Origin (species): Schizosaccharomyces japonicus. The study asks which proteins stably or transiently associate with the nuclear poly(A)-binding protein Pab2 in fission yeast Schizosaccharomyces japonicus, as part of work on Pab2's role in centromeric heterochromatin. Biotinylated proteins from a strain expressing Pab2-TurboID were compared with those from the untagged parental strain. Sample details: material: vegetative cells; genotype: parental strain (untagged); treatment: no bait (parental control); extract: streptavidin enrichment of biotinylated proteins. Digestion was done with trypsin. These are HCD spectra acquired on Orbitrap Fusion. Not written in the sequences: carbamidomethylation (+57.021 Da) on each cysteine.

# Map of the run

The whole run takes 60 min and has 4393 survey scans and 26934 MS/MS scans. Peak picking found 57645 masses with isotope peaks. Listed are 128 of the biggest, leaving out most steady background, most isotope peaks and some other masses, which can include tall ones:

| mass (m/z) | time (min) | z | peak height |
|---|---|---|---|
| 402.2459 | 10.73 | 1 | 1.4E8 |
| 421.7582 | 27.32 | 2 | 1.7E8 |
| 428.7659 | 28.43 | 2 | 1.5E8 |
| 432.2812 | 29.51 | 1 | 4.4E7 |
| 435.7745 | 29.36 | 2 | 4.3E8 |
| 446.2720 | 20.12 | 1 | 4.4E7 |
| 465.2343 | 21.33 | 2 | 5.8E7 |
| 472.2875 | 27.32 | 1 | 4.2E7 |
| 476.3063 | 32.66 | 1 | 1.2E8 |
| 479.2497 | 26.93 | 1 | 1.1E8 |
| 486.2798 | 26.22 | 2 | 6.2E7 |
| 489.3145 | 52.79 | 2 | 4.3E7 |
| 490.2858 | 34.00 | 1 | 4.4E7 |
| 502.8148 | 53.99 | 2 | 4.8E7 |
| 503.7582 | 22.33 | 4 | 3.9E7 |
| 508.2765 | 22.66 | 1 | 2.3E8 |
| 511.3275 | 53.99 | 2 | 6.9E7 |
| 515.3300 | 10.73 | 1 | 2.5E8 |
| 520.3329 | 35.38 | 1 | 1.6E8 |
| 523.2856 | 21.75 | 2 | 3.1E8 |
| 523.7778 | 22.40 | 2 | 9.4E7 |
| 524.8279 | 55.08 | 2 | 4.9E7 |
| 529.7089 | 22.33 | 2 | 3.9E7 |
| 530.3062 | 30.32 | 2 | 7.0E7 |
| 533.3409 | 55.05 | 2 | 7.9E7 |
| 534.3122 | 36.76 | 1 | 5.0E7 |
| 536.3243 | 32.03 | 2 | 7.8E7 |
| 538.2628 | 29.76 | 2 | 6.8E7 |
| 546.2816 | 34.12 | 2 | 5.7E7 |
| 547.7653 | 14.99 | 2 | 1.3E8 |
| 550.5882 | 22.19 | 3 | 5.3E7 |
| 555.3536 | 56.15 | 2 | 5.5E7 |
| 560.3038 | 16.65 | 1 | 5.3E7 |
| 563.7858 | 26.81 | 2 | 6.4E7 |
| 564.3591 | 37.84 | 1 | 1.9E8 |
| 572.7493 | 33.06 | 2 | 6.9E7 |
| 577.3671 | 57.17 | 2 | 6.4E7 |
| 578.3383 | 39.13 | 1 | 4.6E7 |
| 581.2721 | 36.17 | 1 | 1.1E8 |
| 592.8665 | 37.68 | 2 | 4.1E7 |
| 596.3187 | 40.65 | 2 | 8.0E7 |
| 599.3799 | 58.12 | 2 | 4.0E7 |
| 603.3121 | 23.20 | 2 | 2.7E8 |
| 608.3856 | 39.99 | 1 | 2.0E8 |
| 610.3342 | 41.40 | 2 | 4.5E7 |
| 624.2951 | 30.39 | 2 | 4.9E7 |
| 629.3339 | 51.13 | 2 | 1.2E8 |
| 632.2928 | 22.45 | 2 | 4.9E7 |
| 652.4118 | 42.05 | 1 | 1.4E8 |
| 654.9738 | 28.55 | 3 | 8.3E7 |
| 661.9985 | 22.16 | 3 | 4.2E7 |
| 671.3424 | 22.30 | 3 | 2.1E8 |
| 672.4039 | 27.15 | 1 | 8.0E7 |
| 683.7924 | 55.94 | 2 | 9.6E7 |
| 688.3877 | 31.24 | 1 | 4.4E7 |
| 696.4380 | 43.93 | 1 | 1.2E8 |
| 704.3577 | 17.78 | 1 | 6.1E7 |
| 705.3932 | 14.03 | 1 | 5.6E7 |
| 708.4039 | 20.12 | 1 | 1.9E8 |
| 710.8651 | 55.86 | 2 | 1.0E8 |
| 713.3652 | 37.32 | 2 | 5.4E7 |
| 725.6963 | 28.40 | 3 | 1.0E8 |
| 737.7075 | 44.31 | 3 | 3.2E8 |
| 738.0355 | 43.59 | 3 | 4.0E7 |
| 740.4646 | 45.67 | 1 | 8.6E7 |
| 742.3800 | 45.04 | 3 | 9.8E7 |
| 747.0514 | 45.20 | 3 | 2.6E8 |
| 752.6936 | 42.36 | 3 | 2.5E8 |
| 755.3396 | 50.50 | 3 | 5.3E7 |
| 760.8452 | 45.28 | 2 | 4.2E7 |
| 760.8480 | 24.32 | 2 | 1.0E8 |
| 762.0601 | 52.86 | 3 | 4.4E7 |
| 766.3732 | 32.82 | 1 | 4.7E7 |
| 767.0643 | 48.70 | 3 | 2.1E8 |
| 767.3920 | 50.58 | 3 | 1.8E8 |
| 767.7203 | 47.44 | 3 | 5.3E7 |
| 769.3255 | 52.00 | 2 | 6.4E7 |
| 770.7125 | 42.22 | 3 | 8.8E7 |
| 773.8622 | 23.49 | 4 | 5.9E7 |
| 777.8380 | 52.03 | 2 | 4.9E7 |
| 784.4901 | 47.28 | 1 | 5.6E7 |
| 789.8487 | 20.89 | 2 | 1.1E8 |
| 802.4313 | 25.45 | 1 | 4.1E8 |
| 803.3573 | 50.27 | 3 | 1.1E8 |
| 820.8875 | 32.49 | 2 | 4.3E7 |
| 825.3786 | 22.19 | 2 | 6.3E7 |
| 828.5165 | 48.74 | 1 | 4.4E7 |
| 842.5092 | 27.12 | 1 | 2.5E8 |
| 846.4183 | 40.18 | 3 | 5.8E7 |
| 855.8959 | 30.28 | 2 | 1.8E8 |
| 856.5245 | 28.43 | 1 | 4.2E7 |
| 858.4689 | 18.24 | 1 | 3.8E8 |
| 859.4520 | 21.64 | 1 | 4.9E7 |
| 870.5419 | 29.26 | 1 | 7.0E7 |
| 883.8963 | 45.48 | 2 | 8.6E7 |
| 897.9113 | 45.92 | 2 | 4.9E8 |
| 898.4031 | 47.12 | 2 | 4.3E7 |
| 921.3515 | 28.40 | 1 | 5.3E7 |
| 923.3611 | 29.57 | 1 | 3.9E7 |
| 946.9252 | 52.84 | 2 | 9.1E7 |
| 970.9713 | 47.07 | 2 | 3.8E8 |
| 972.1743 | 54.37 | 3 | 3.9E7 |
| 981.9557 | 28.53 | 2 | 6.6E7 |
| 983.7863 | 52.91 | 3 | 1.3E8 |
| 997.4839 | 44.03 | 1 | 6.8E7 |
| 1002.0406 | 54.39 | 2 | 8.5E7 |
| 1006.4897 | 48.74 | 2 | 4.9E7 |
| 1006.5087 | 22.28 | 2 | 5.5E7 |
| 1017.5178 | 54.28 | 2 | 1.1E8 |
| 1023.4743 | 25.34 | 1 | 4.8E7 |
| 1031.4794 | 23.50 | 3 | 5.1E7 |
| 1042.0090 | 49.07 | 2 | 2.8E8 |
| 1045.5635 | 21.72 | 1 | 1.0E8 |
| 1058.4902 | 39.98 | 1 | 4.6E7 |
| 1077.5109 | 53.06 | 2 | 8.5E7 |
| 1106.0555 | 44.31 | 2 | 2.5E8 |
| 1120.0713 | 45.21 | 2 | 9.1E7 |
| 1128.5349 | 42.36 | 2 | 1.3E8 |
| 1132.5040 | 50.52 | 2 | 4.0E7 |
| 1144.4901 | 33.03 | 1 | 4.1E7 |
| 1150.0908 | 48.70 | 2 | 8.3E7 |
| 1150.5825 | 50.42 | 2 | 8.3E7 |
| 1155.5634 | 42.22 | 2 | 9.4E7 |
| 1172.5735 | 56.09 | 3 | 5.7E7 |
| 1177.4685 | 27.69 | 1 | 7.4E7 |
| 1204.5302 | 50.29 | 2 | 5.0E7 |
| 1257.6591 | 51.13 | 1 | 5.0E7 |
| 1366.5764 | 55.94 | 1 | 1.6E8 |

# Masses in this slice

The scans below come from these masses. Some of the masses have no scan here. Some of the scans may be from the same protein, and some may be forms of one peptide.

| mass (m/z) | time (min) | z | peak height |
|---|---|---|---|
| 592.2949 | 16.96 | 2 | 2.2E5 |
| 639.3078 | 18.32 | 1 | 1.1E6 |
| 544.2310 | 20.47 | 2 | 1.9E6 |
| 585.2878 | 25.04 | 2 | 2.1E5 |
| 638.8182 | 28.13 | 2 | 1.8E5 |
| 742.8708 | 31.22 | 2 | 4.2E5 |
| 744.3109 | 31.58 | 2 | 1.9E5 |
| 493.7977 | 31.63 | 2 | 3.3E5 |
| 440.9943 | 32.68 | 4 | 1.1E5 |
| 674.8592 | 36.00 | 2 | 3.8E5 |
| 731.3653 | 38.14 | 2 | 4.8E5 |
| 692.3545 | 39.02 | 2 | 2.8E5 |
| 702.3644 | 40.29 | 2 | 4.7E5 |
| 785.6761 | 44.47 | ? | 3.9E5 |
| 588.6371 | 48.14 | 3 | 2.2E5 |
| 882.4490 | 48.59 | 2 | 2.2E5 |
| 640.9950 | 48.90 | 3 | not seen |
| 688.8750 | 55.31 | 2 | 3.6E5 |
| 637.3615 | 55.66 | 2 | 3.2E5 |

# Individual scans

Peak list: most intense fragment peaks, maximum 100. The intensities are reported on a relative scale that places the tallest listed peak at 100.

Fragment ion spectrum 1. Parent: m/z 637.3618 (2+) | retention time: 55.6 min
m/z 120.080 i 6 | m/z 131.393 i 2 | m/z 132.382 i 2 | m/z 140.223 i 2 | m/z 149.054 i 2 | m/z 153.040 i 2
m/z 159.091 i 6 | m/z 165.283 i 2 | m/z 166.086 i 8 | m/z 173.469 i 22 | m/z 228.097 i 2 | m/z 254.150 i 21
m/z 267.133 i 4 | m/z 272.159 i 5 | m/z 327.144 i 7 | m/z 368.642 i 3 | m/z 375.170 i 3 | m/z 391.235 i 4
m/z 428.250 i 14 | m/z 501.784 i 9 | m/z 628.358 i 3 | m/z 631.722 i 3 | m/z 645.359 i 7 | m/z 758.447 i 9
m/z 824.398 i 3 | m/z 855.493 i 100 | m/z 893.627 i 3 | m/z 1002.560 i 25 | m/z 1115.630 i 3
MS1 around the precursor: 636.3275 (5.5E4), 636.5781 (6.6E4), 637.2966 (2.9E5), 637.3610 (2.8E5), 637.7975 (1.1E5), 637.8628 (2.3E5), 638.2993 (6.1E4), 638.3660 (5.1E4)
Peaks accounted for: 645.359 y5; 758.447 y6; 855.493 y7; 428.250 y7²⁺; 1002.560 y8; 501.784 y8²⁺; 1115.630 y9; 272.159 b3; 254.150 b3-H2O; 628.358 precursor-H2O²⁺; 120.080 immonium F
Candidate: GTIFPIEEIVR (99%)
Source protein: Threonine aldolase (gly1, B6K2I0)

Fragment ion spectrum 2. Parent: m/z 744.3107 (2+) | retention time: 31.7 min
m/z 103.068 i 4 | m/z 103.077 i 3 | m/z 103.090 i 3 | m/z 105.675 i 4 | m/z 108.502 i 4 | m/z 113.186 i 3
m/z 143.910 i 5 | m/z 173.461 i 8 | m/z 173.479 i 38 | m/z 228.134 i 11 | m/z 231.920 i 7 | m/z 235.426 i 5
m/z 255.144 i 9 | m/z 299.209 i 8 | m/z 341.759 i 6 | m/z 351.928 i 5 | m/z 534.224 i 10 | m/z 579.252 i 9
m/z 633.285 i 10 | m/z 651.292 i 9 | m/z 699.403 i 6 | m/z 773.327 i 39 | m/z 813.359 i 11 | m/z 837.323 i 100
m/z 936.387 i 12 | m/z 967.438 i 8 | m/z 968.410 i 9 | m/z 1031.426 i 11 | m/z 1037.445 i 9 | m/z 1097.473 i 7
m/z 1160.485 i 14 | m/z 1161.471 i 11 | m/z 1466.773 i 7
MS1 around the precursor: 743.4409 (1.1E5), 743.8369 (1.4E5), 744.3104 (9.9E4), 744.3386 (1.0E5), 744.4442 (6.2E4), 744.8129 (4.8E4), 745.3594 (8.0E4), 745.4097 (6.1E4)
Peaks accounted for: 837.323 y6; 936.387 y7; 651.292 b6; 1037.445 b9; 773.327 y6-CH4SO; 534.224 b5-H2O; 633.285 b6-H2O
Candidate: SDTFTVPCEEM(ox)R (90%)
Source protein: Threonine aldolase (gly1, B6K2I0)

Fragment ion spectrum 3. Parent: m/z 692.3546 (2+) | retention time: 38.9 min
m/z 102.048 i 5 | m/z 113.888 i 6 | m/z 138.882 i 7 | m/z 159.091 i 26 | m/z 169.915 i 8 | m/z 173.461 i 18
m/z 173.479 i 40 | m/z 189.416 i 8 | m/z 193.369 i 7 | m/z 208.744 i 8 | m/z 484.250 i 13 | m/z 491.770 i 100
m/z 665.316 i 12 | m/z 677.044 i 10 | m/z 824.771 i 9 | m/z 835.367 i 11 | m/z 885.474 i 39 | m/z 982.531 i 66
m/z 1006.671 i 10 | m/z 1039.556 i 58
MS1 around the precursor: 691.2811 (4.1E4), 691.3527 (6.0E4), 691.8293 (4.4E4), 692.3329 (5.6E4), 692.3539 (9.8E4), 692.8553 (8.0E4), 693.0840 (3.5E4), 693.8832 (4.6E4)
Peaks accounted for: 885.474 y8; 982.531 y9; 491.770 y9²⁺; 1039.556 y10; 159.091 immonium W
Candidate: SAWGPPENISVAR (90%)
Source protein: Eukaryotic translation initiation factor 3 subunit D (moe1, B6K316)

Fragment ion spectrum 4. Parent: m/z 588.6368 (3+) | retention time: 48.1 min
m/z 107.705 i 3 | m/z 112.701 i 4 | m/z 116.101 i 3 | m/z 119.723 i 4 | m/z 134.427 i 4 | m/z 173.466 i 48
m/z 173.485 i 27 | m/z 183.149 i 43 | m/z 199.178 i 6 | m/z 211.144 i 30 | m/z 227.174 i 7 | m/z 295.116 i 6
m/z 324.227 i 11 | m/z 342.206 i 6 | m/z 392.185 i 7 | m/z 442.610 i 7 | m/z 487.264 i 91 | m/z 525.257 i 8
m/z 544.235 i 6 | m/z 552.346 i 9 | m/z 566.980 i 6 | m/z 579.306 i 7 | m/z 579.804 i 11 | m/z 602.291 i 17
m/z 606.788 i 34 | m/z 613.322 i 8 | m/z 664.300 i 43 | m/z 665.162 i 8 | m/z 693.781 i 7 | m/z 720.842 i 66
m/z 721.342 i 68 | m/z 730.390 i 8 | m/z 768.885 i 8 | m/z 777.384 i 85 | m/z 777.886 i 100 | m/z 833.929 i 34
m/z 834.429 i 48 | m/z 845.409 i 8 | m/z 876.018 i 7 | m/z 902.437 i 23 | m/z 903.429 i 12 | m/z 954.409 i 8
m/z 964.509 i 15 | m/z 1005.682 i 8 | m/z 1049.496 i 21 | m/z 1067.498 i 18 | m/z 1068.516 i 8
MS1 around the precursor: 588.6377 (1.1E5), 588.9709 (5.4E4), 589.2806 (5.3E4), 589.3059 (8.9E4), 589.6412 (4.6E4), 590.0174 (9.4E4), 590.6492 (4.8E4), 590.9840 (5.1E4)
Peaks accounted for: 487.264 y5; 602.291 y6; 730.390 y7; 845.409 y8; 902.437 y9; 1049.496 y10; 525.257 y10²⁺; 606.788 y11²⁺; 664.300 y12²⁺; 720.842 y13²⁺; 777.384 y14²⁺; 833.929 y15²⁺; 211.144 b2; 324.227 b3; 552.346 b5; 183.149 a2; 227.174 LI internal; 342.206 IID internal; 392.185 IDY internal; 721.342 y13²⁺ isotope; 777.886 y14²⁺ isotope; 834.429 y15²⁺ isotope
Candidate: PLIIDYFGDKDPASGR (99%)
Source protein: NADH-cytochrome b5 reductase (SJAG_02395, B6K2C7)

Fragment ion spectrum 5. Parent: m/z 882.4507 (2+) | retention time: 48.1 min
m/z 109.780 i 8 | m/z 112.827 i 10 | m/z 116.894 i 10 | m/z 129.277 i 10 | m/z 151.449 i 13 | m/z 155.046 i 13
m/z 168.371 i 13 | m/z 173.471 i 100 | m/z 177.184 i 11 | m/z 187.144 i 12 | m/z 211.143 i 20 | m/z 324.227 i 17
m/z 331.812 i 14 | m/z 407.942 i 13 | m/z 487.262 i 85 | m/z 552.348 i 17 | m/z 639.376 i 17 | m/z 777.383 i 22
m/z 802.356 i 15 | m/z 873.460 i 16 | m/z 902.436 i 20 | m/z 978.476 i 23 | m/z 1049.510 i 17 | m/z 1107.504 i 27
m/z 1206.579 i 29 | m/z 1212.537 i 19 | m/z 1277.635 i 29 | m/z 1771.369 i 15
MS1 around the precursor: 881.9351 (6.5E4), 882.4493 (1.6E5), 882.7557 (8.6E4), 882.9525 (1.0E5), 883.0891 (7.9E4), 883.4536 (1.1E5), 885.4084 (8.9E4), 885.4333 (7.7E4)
The same neutral mass as scan 4, in a different charge state and at about the same time. The peaks in common include scan 4's b2, b3, b5, y5, y9, y10 and y14²⁺.
Peaks accounted for: 487.262 y5; 902.436 y9; 1049.510 y10; 777.383 y14²⁺; 211.143 b2; 324.227 b3; 552.348 b5; 1277.635 b11; 873.460 precursor-H2O²⁺
Candidate: PLIIDYFGDKDPASGR (90%)
Source protein: NADH-cytochrome b5 reductase (SJAG_02395, B6K2C7)

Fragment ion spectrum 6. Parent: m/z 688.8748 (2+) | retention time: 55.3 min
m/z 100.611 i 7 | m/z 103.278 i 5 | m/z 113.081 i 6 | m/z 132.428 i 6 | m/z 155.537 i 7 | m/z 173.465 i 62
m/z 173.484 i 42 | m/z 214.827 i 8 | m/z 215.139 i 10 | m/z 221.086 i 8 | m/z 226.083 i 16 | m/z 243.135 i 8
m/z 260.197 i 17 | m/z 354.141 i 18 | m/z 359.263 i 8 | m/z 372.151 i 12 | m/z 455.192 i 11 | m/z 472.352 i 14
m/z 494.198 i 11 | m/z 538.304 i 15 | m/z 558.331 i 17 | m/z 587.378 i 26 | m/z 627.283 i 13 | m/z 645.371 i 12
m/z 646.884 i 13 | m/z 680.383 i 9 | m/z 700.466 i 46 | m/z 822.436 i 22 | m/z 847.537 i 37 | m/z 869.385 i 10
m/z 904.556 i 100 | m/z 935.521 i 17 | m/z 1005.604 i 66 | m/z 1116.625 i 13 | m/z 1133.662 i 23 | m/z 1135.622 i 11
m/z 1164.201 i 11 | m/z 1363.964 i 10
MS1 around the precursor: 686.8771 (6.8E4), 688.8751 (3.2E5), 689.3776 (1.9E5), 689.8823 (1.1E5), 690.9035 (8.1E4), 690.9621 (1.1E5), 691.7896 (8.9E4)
Peaks accounted for: 260.197 y2; 359.263 y3; 472.352 y4; 587.378 y5; 700.466 y6; 847.537 y7; 904.556 y8; 1005.604 y9; 1133.662 y10; 372.151 b3; 1116.625 y10-NH3; 558.331 y10-H2O²⁺; 226.083 b2-H2O; 354.141 b3-H2O; 455.192 b4-H2O
Candidate: ENQTGFLDLVIK (99%)
Source protein: NADH-cytochrome b5 reductase (SJAG_02395, B6K2C7)

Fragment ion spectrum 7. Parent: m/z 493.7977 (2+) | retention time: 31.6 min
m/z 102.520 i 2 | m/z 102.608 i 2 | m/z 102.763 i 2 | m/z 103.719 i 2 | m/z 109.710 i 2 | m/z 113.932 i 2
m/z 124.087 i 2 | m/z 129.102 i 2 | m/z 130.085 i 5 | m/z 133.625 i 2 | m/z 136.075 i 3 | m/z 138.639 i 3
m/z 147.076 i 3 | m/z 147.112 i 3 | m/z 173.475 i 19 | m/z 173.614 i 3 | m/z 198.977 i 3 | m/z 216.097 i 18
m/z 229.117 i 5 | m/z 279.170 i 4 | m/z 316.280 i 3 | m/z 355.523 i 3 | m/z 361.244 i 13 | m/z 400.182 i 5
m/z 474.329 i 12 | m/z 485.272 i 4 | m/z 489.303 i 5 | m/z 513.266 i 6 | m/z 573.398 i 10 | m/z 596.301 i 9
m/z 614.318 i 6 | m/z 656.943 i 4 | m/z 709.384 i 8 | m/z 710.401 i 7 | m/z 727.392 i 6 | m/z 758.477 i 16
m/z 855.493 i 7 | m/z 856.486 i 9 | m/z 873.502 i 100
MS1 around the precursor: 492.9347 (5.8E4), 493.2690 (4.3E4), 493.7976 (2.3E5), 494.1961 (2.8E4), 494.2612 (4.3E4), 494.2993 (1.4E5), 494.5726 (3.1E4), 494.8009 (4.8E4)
Peaks accounted for: 147.112 y1; 758.477 y7; 873.502 y8; 229.117 b2; 727.392 b7; 129.102 y1-H2O; 130.085 y1-NH3; 279.170 y5-NH3²⁺; 855.493 y8-H2O; 709.384 b7-H2O
Candidate: LDALISNLK (60%)
Source protein: COP9/signalosome complex subunit Csn1 (csn1, B6K5N5), if the peptide is right

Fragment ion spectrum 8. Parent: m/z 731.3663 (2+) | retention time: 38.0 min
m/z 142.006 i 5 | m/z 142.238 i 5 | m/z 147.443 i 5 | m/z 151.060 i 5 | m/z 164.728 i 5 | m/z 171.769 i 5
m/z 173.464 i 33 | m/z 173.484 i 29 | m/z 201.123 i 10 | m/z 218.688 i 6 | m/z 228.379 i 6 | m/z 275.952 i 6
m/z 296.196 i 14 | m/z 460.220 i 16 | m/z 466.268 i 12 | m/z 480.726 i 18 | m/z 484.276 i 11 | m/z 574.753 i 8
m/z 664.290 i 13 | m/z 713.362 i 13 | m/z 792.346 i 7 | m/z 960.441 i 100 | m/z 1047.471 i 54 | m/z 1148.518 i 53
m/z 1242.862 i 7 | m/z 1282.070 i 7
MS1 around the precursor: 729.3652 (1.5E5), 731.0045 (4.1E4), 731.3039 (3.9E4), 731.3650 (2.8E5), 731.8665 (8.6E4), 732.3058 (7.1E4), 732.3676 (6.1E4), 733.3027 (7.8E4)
Peaks accounted for: 664.290 y5; 792.346 y6; 960.441 y8; 480.726 y8²⁺; 1047.471 y9; 1148.518 y10; 201.123 b2; 296.196 b3-H2O; 484.276 b5-H2O
Candidate: LSITSPAQSDEWK (99%)
Source protein: Yeast cell wall synthesis Kre9/Knh1-like N-terminal domain-containing protein (knh3, B6K1R1)

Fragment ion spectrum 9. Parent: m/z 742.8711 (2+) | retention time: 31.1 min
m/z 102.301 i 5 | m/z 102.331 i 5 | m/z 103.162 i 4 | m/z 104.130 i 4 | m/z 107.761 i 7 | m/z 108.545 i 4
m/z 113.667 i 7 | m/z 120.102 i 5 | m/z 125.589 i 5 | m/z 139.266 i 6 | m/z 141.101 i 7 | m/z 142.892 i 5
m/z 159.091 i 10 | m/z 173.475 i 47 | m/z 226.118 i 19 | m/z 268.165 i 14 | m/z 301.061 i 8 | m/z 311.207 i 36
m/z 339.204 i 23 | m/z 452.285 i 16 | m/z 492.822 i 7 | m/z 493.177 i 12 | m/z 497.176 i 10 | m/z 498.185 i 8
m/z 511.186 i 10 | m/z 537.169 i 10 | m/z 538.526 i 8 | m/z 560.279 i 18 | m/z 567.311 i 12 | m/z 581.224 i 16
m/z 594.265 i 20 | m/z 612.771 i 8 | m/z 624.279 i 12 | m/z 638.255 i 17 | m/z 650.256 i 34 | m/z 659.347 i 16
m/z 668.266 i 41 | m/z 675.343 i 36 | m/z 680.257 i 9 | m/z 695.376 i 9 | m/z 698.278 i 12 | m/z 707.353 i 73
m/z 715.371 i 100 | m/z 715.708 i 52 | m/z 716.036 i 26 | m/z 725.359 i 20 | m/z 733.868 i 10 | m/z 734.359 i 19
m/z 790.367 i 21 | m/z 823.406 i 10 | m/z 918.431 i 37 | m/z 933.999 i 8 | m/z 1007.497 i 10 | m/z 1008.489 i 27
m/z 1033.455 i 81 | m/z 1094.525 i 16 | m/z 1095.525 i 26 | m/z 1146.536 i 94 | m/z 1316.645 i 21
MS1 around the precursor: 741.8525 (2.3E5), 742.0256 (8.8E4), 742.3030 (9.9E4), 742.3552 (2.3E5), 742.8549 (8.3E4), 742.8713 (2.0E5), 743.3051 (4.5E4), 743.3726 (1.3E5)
Peaks accounted for: 675.343 y6; 790.367 y7; 918.431 y8; 1033.455 y9; 1146.536 y10; 1316.645 y12; 707.353 y13²⁺; 226.118 b3; 339.204 b4; 452.285 b5; 567.311 b6; 695.376 b7; 141.101 a2; 311.207 a4; 733.868 precursor-H2O²⁺; 734.359 precursor-NH3²⁺; 268.165 PGI internal
Candidate: APGILDQDGNEVTR (99%)
Source protein: NADH-cytochrome b5 reductase (SJAG_02395, B6K2C7)

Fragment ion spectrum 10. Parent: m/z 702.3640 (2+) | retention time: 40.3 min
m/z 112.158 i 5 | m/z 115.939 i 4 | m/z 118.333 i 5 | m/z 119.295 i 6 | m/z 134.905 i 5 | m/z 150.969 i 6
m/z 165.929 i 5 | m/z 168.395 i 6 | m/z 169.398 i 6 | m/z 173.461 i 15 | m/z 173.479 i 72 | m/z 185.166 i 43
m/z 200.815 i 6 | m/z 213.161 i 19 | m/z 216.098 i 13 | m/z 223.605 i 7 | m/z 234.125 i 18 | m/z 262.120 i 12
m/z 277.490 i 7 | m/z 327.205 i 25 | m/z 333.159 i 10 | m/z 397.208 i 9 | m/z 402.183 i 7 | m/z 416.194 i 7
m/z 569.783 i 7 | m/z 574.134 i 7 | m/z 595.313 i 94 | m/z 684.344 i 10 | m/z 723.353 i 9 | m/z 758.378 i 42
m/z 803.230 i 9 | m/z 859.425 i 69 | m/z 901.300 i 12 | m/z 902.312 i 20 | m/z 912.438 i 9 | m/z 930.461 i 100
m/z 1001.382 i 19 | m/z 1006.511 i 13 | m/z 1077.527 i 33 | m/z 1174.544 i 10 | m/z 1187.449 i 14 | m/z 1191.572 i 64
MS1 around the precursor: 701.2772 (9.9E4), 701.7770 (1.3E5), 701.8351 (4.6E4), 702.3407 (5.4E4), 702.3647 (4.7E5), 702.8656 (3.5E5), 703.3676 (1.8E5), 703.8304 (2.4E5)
Peaks accounted for: 397.208 y3; 595.313 y5; 758.378 y6; 859.425 y7; 930.461 y8; 1077.527 y9; 1191.572 y10; 213.161 b2; 327.205 b3; 912.438 y8-H2O; 1174.544 y10-NH3; 185.166 a2; 234.125 NF-CO internal; 262.120 NF internal; 333.159 NFA internal
Candidate: LVNFATYPTYSK (99%)
Source protein: Yeast cell wall synthesis Kre9/Knh1-like N-terminal domain-containing protein (knh3, B6K1R1)

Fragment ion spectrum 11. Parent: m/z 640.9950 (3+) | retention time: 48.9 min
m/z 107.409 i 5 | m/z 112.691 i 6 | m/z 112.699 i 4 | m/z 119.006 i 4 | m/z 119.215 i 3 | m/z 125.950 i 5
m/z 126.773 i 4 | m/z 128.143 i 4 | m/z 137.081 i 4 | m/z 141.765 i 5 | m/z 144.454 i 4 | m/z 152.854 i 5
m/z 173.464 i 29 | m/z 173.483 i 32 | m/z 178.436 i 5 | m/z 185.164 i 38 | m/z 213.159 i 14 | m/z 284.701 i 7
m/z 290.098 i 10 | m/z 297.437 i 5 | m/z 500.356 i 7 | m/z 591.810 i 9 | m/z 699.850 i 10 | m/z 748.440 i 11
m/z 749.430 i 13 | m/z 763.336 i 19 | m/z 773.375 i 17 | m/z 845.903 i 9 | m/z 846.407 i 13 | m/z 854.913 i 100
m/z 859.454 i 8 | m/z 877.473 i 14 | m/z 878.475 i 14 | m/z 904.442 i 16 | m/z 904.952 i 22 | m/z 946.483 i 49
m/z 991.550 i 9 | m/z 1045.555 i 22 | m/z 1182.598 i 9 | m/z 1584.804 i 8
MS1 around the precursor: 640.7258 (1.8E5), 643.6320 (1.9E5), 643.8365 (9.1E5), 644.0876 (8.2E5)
Peaks accounted for: 500.356 y4; 859.454 y7; 946.483 y8; 1045.555 y9; 1182.598 y10; 591.810 y10²⁺; 699.850 y12²⁺; 773.375 y13²⁺; 854.913 y14²⁺; 904.442 y15²⁺; 213.159 b2; 845.903 y14-H2O²⁺; 846.407 y14-NH3²⁺; 185.164 a2
Candidate: IVYFDTHVSDEDVLLR (99%)
Source protein: NADH-cytochrome b5 reductase (SJAG_02395, B6K2C7)

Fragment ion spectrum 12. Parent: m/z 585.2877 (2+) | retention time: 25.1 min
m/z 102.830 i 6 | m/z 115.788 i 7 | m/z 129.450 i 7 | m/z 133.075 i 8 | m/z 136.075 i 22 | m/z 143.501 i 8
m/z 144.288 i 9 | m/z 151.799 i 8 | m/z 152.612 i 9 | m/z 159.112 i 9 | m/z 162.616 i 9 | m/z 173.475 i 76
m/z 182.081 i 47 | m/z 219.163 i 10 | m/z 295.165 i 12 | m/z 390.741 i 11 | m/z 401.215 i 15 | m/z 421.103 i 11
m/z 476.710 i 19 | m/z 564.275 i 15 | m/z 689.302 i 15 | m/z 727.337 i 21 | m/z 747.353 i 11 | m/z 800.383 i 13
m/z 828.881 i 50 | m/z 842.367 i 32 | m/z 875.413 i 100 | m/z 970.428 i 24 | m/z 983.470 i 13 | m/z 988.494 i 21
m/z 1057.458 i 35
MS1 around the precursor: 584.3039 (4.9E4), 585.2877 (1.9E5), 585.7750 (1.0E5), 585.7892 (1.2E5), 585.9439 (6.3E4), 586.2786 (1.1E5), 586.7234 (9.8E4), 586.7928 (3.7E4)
Peaks accounted for: 182.081 y1; 295.165 y2; 983.470 y9; 747.353 b7; 875.413 b9; 988.494 b10; 800.383 b8-H2O; 159.112 a2; 136.075 immonium Y
Candidate: VSTDKDTAGLY (85%)
Source protein: Yeast cell wall synthesis Kre9/Knh1-like N-terminal domain-containing protein (knh3, B6K1R1)

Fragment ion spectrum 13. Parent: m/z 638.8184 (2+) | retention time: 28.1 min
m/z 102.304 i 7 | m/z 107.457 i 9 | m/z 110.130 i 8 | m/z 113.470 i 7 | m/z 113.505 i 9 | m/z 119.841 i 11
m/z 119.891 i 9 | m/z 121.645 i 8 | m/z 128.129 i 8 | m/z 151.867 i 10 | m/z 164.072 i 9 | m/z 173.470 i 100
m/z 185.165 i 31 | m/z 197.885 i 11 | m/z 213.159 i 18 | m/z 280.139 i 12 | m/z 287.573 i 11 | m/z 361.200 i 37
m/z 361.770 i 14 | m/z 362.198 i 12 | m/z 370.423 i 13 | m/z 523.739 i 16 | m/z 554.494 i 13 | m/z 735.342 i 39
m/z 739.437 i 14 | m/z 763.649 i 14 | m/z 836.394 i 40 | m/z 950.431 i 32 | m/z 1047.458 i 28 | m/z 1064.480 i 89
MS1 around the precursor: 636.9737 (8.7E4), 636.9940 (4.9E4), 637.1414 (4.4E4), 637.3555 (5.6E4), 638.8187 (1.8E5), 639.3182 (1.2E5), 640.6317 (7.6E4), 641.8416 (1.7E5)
Peaks accounted for: 361.200 y2; 735.342 y6; 836.394 y7; 950.431 y8; 1064.480 y9; 213.159 b2; 1047.458 y9-NH3; 523.739 y9-H2O²⁺; 185.165 a2
Candidate: VLNNTSTADWR (99%)
Source protein: Eukaryotic translation initiation factor 3 subunit D (moe1, B6K316)

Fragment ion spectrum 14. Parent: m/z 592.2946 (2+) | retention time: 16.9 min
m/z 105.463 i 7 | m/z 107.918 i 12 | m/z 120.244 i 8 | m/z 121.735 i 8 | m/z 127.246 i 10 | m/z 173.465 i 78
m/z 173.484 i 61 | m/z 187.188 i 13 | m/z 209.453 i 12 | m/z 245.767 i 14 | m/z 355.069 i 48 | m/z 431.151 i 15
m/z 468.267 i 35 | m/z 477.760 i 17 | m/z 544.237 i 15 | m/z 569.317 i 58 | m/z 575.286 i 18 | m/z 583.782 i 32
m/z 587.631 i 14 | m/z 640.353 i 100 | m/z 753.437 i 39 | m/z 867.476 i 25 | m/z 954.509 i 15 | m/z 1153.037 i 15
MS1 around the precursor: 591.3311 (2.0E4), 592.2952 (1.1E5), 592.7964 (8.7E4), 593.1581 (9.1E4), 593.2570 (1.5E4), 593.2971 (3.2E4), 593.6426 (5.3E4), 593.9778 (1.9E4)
Peaks accounted for: 468.267 y4; 569.317 y5; 640.353 y6; 753.437 y7; 867.476 y8; 954.509 y9; 477.760 y9²⁺; 431.151 b4; 544.237 b5; 583.782 precursor-NH3²⁺
Candidate: DNSNLATHVGR (99%)
Source protein: NADH-cytochrome b5 reductase (SJAG_02395, B6K2C7)

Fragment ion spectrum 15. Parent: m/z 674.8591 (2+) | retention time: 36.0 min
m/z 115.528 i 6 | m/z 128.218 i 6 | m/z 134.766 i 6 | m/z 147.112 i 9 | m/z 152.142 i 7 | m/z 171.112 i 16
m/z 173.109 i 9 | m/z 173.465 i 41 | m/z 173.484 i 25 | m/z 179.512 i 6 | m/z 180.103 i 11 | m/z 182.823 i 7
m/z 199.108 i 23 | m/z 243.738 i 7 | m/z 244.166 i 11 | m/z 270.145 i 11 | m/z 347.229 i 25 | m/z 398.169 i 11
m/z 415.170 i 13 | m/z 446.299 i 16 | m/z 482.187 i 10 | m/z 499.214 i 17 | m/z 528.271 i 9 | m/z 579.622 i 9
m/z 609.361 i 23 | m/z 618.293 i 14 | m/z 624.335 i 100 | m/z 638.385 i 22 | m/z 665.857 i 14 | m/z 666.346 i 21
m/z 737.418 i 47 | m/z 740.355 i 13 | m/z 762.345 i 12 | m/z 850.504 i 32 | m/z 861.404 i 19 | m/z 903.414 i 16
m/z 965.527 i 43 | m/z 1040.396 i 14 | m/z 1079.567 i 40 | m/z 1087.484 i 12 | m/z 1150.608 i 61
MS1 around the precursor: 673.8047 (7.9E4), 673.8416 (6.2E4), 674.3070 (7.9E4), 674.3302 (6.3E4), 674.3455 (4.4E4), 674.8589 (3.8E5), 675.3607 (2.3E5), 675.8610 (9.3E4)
Peaks accounted for: 147.112 y1; 347.229 y3; 446.299 y4; 609.361 y5; 737.418 y6; 850.504 y7; 965.527 y8; 1079.567 y9; 1150.608 y10; 624.335 y11²⁺; 199.108 b2; 270.145 b3; 499.214 b5; 740.355 b7; 903.414 b8; 482.187 b5-NH3; 171.112 a2; 665.857 precursor-H2O²⁺; 666.346 precursor-NH3²⁺; 398.169 PAND internal
Candidate: TPANDIQYVSIK (99%)
Source protein: Eukaryotic translation initiation factor 3 subunit D (moe1, B6K316)

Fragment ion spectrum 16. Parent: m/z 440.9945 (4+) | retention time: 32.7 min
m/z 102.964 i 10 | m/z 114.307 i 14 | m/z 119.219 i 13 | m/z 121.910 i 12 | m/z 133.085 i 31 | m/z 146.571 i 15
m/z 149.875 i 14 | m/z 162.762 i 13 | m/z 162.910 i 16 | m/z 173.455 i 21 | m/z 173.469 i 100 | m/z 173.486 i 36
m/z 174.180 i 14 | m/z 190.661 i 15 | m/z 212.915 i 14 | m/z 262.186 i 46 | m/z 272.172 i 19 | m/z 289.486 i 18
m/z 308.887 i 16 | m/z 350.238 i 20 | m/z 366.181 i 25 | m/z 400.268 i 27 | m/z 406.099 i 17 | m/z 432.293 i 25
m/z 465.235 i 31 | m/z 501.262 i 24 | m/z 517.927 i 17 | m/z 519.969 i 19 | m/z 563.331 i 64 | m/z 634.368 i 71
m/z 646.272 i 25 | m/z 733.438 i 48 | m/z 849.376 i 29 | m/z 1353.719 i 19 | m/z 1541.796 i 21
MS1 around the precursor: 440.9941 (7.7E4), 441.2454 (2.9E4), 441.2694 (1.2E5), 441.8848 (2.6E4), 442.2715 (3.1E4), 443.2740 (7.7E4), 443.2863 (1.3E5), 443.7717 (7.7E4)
Peaks accounted for: 272.172 y2; 400.268 y3; 563.331 y4; 634.368 y5; 733.438 y6; 646.272 b6; 465.235 b9²⁺
Candidate: DAQHHGILGVVAYKPR (90%)
Source protein: Eukaryotic translation initiation factor 3 subunit D (moe1, B6K316)

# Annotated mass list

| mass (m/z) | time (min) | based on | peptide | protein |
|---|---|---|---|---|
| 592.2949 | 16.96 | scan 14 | DNSNLATHVGR | NADH-cytochrome b5 reductase (B6K2C7) |
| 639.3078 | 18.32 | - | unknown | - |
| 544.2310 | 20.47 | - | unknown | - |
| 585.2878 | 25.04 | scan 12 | VSTDKDTAGLY | knh3 |
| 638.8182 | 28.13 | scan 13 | VLNNTSTADWR | moe1 |
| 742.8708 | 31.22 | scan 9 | APGILDQDGNEVTR | NADH-cytochrome b5 reductase (B6K2C7) |
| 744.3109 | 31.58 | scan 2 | SDTFTVPCEEM(ox)R | gly1 |
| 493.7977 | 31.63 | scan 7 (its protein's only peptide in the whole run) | LDALISNLK (uncertain) | csn1, if the peptide is right (rests on one peptide) |
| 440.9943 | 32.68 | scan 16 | DAQHHGILGVVAYKPR | moe1 |
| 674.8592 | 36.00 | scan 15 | TPANDIQYVSIK | moe1 |
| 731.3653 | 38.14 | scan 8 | LSITSPAQSDEWK | knh3 |
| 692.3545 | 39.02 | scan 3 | SAWGPPENISVAR | moe1 |
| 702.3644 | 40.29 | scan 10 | LVNFATYPTYSK | knh3 |
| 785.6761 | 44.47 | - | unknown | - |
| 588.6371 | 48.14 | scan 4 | PLIIDYFGDKDPASGR | NADH-cytochrome b5 reductase (B6K2C7) |
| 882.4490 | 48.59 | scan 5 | PLIIDYFGDKDPASGR | NADH-cytochrome b5 reductase (B6K2C7) |
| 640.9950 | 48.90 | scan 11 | IVYFDTHVSDEDVLLR | NADH-cytochrome b5 reductase (B6K2C7) |
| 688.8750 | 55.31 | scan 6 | ENQTGFLDLVIK | NADH-cytochrome b5 reductase (B6K2C7) |
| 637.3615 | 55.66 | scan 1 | GTIFPIEEIVR | gly1 |

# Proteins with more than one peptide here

- Scans 1 and 2: 2 peptides of Threonine aldolase (gly1, B6K2I0). These scans cover residues 31-42 and 168-178 of its 374 residues.
- Scans 3, 13, 15 and 16: 4 peptides of Eukaryotic translation initiation factor 3 subunit D (moe1, B6K316). These scans cover residues 15-27, 405-416, 425-435 and 484-499 of its 565 residues.
- Scans 4, 5, 6, 9, 11 and 14: 5 peptides of NADH-cytochrome b5 reductase (SJAG_02395, B6K2C7). These scans cover residues 109-122, 130-141, 209-224, 247-257 and 285-300 of its 320 residues.
- Scans 8, 10 and 12: 3 peptides of Yeast cell wall synthesis Kre9/Knh1-like N-terminal domain-containing protein (knh3, B6K1R1). These scans cover residues 18-30 and 42-64 of its 279 residues.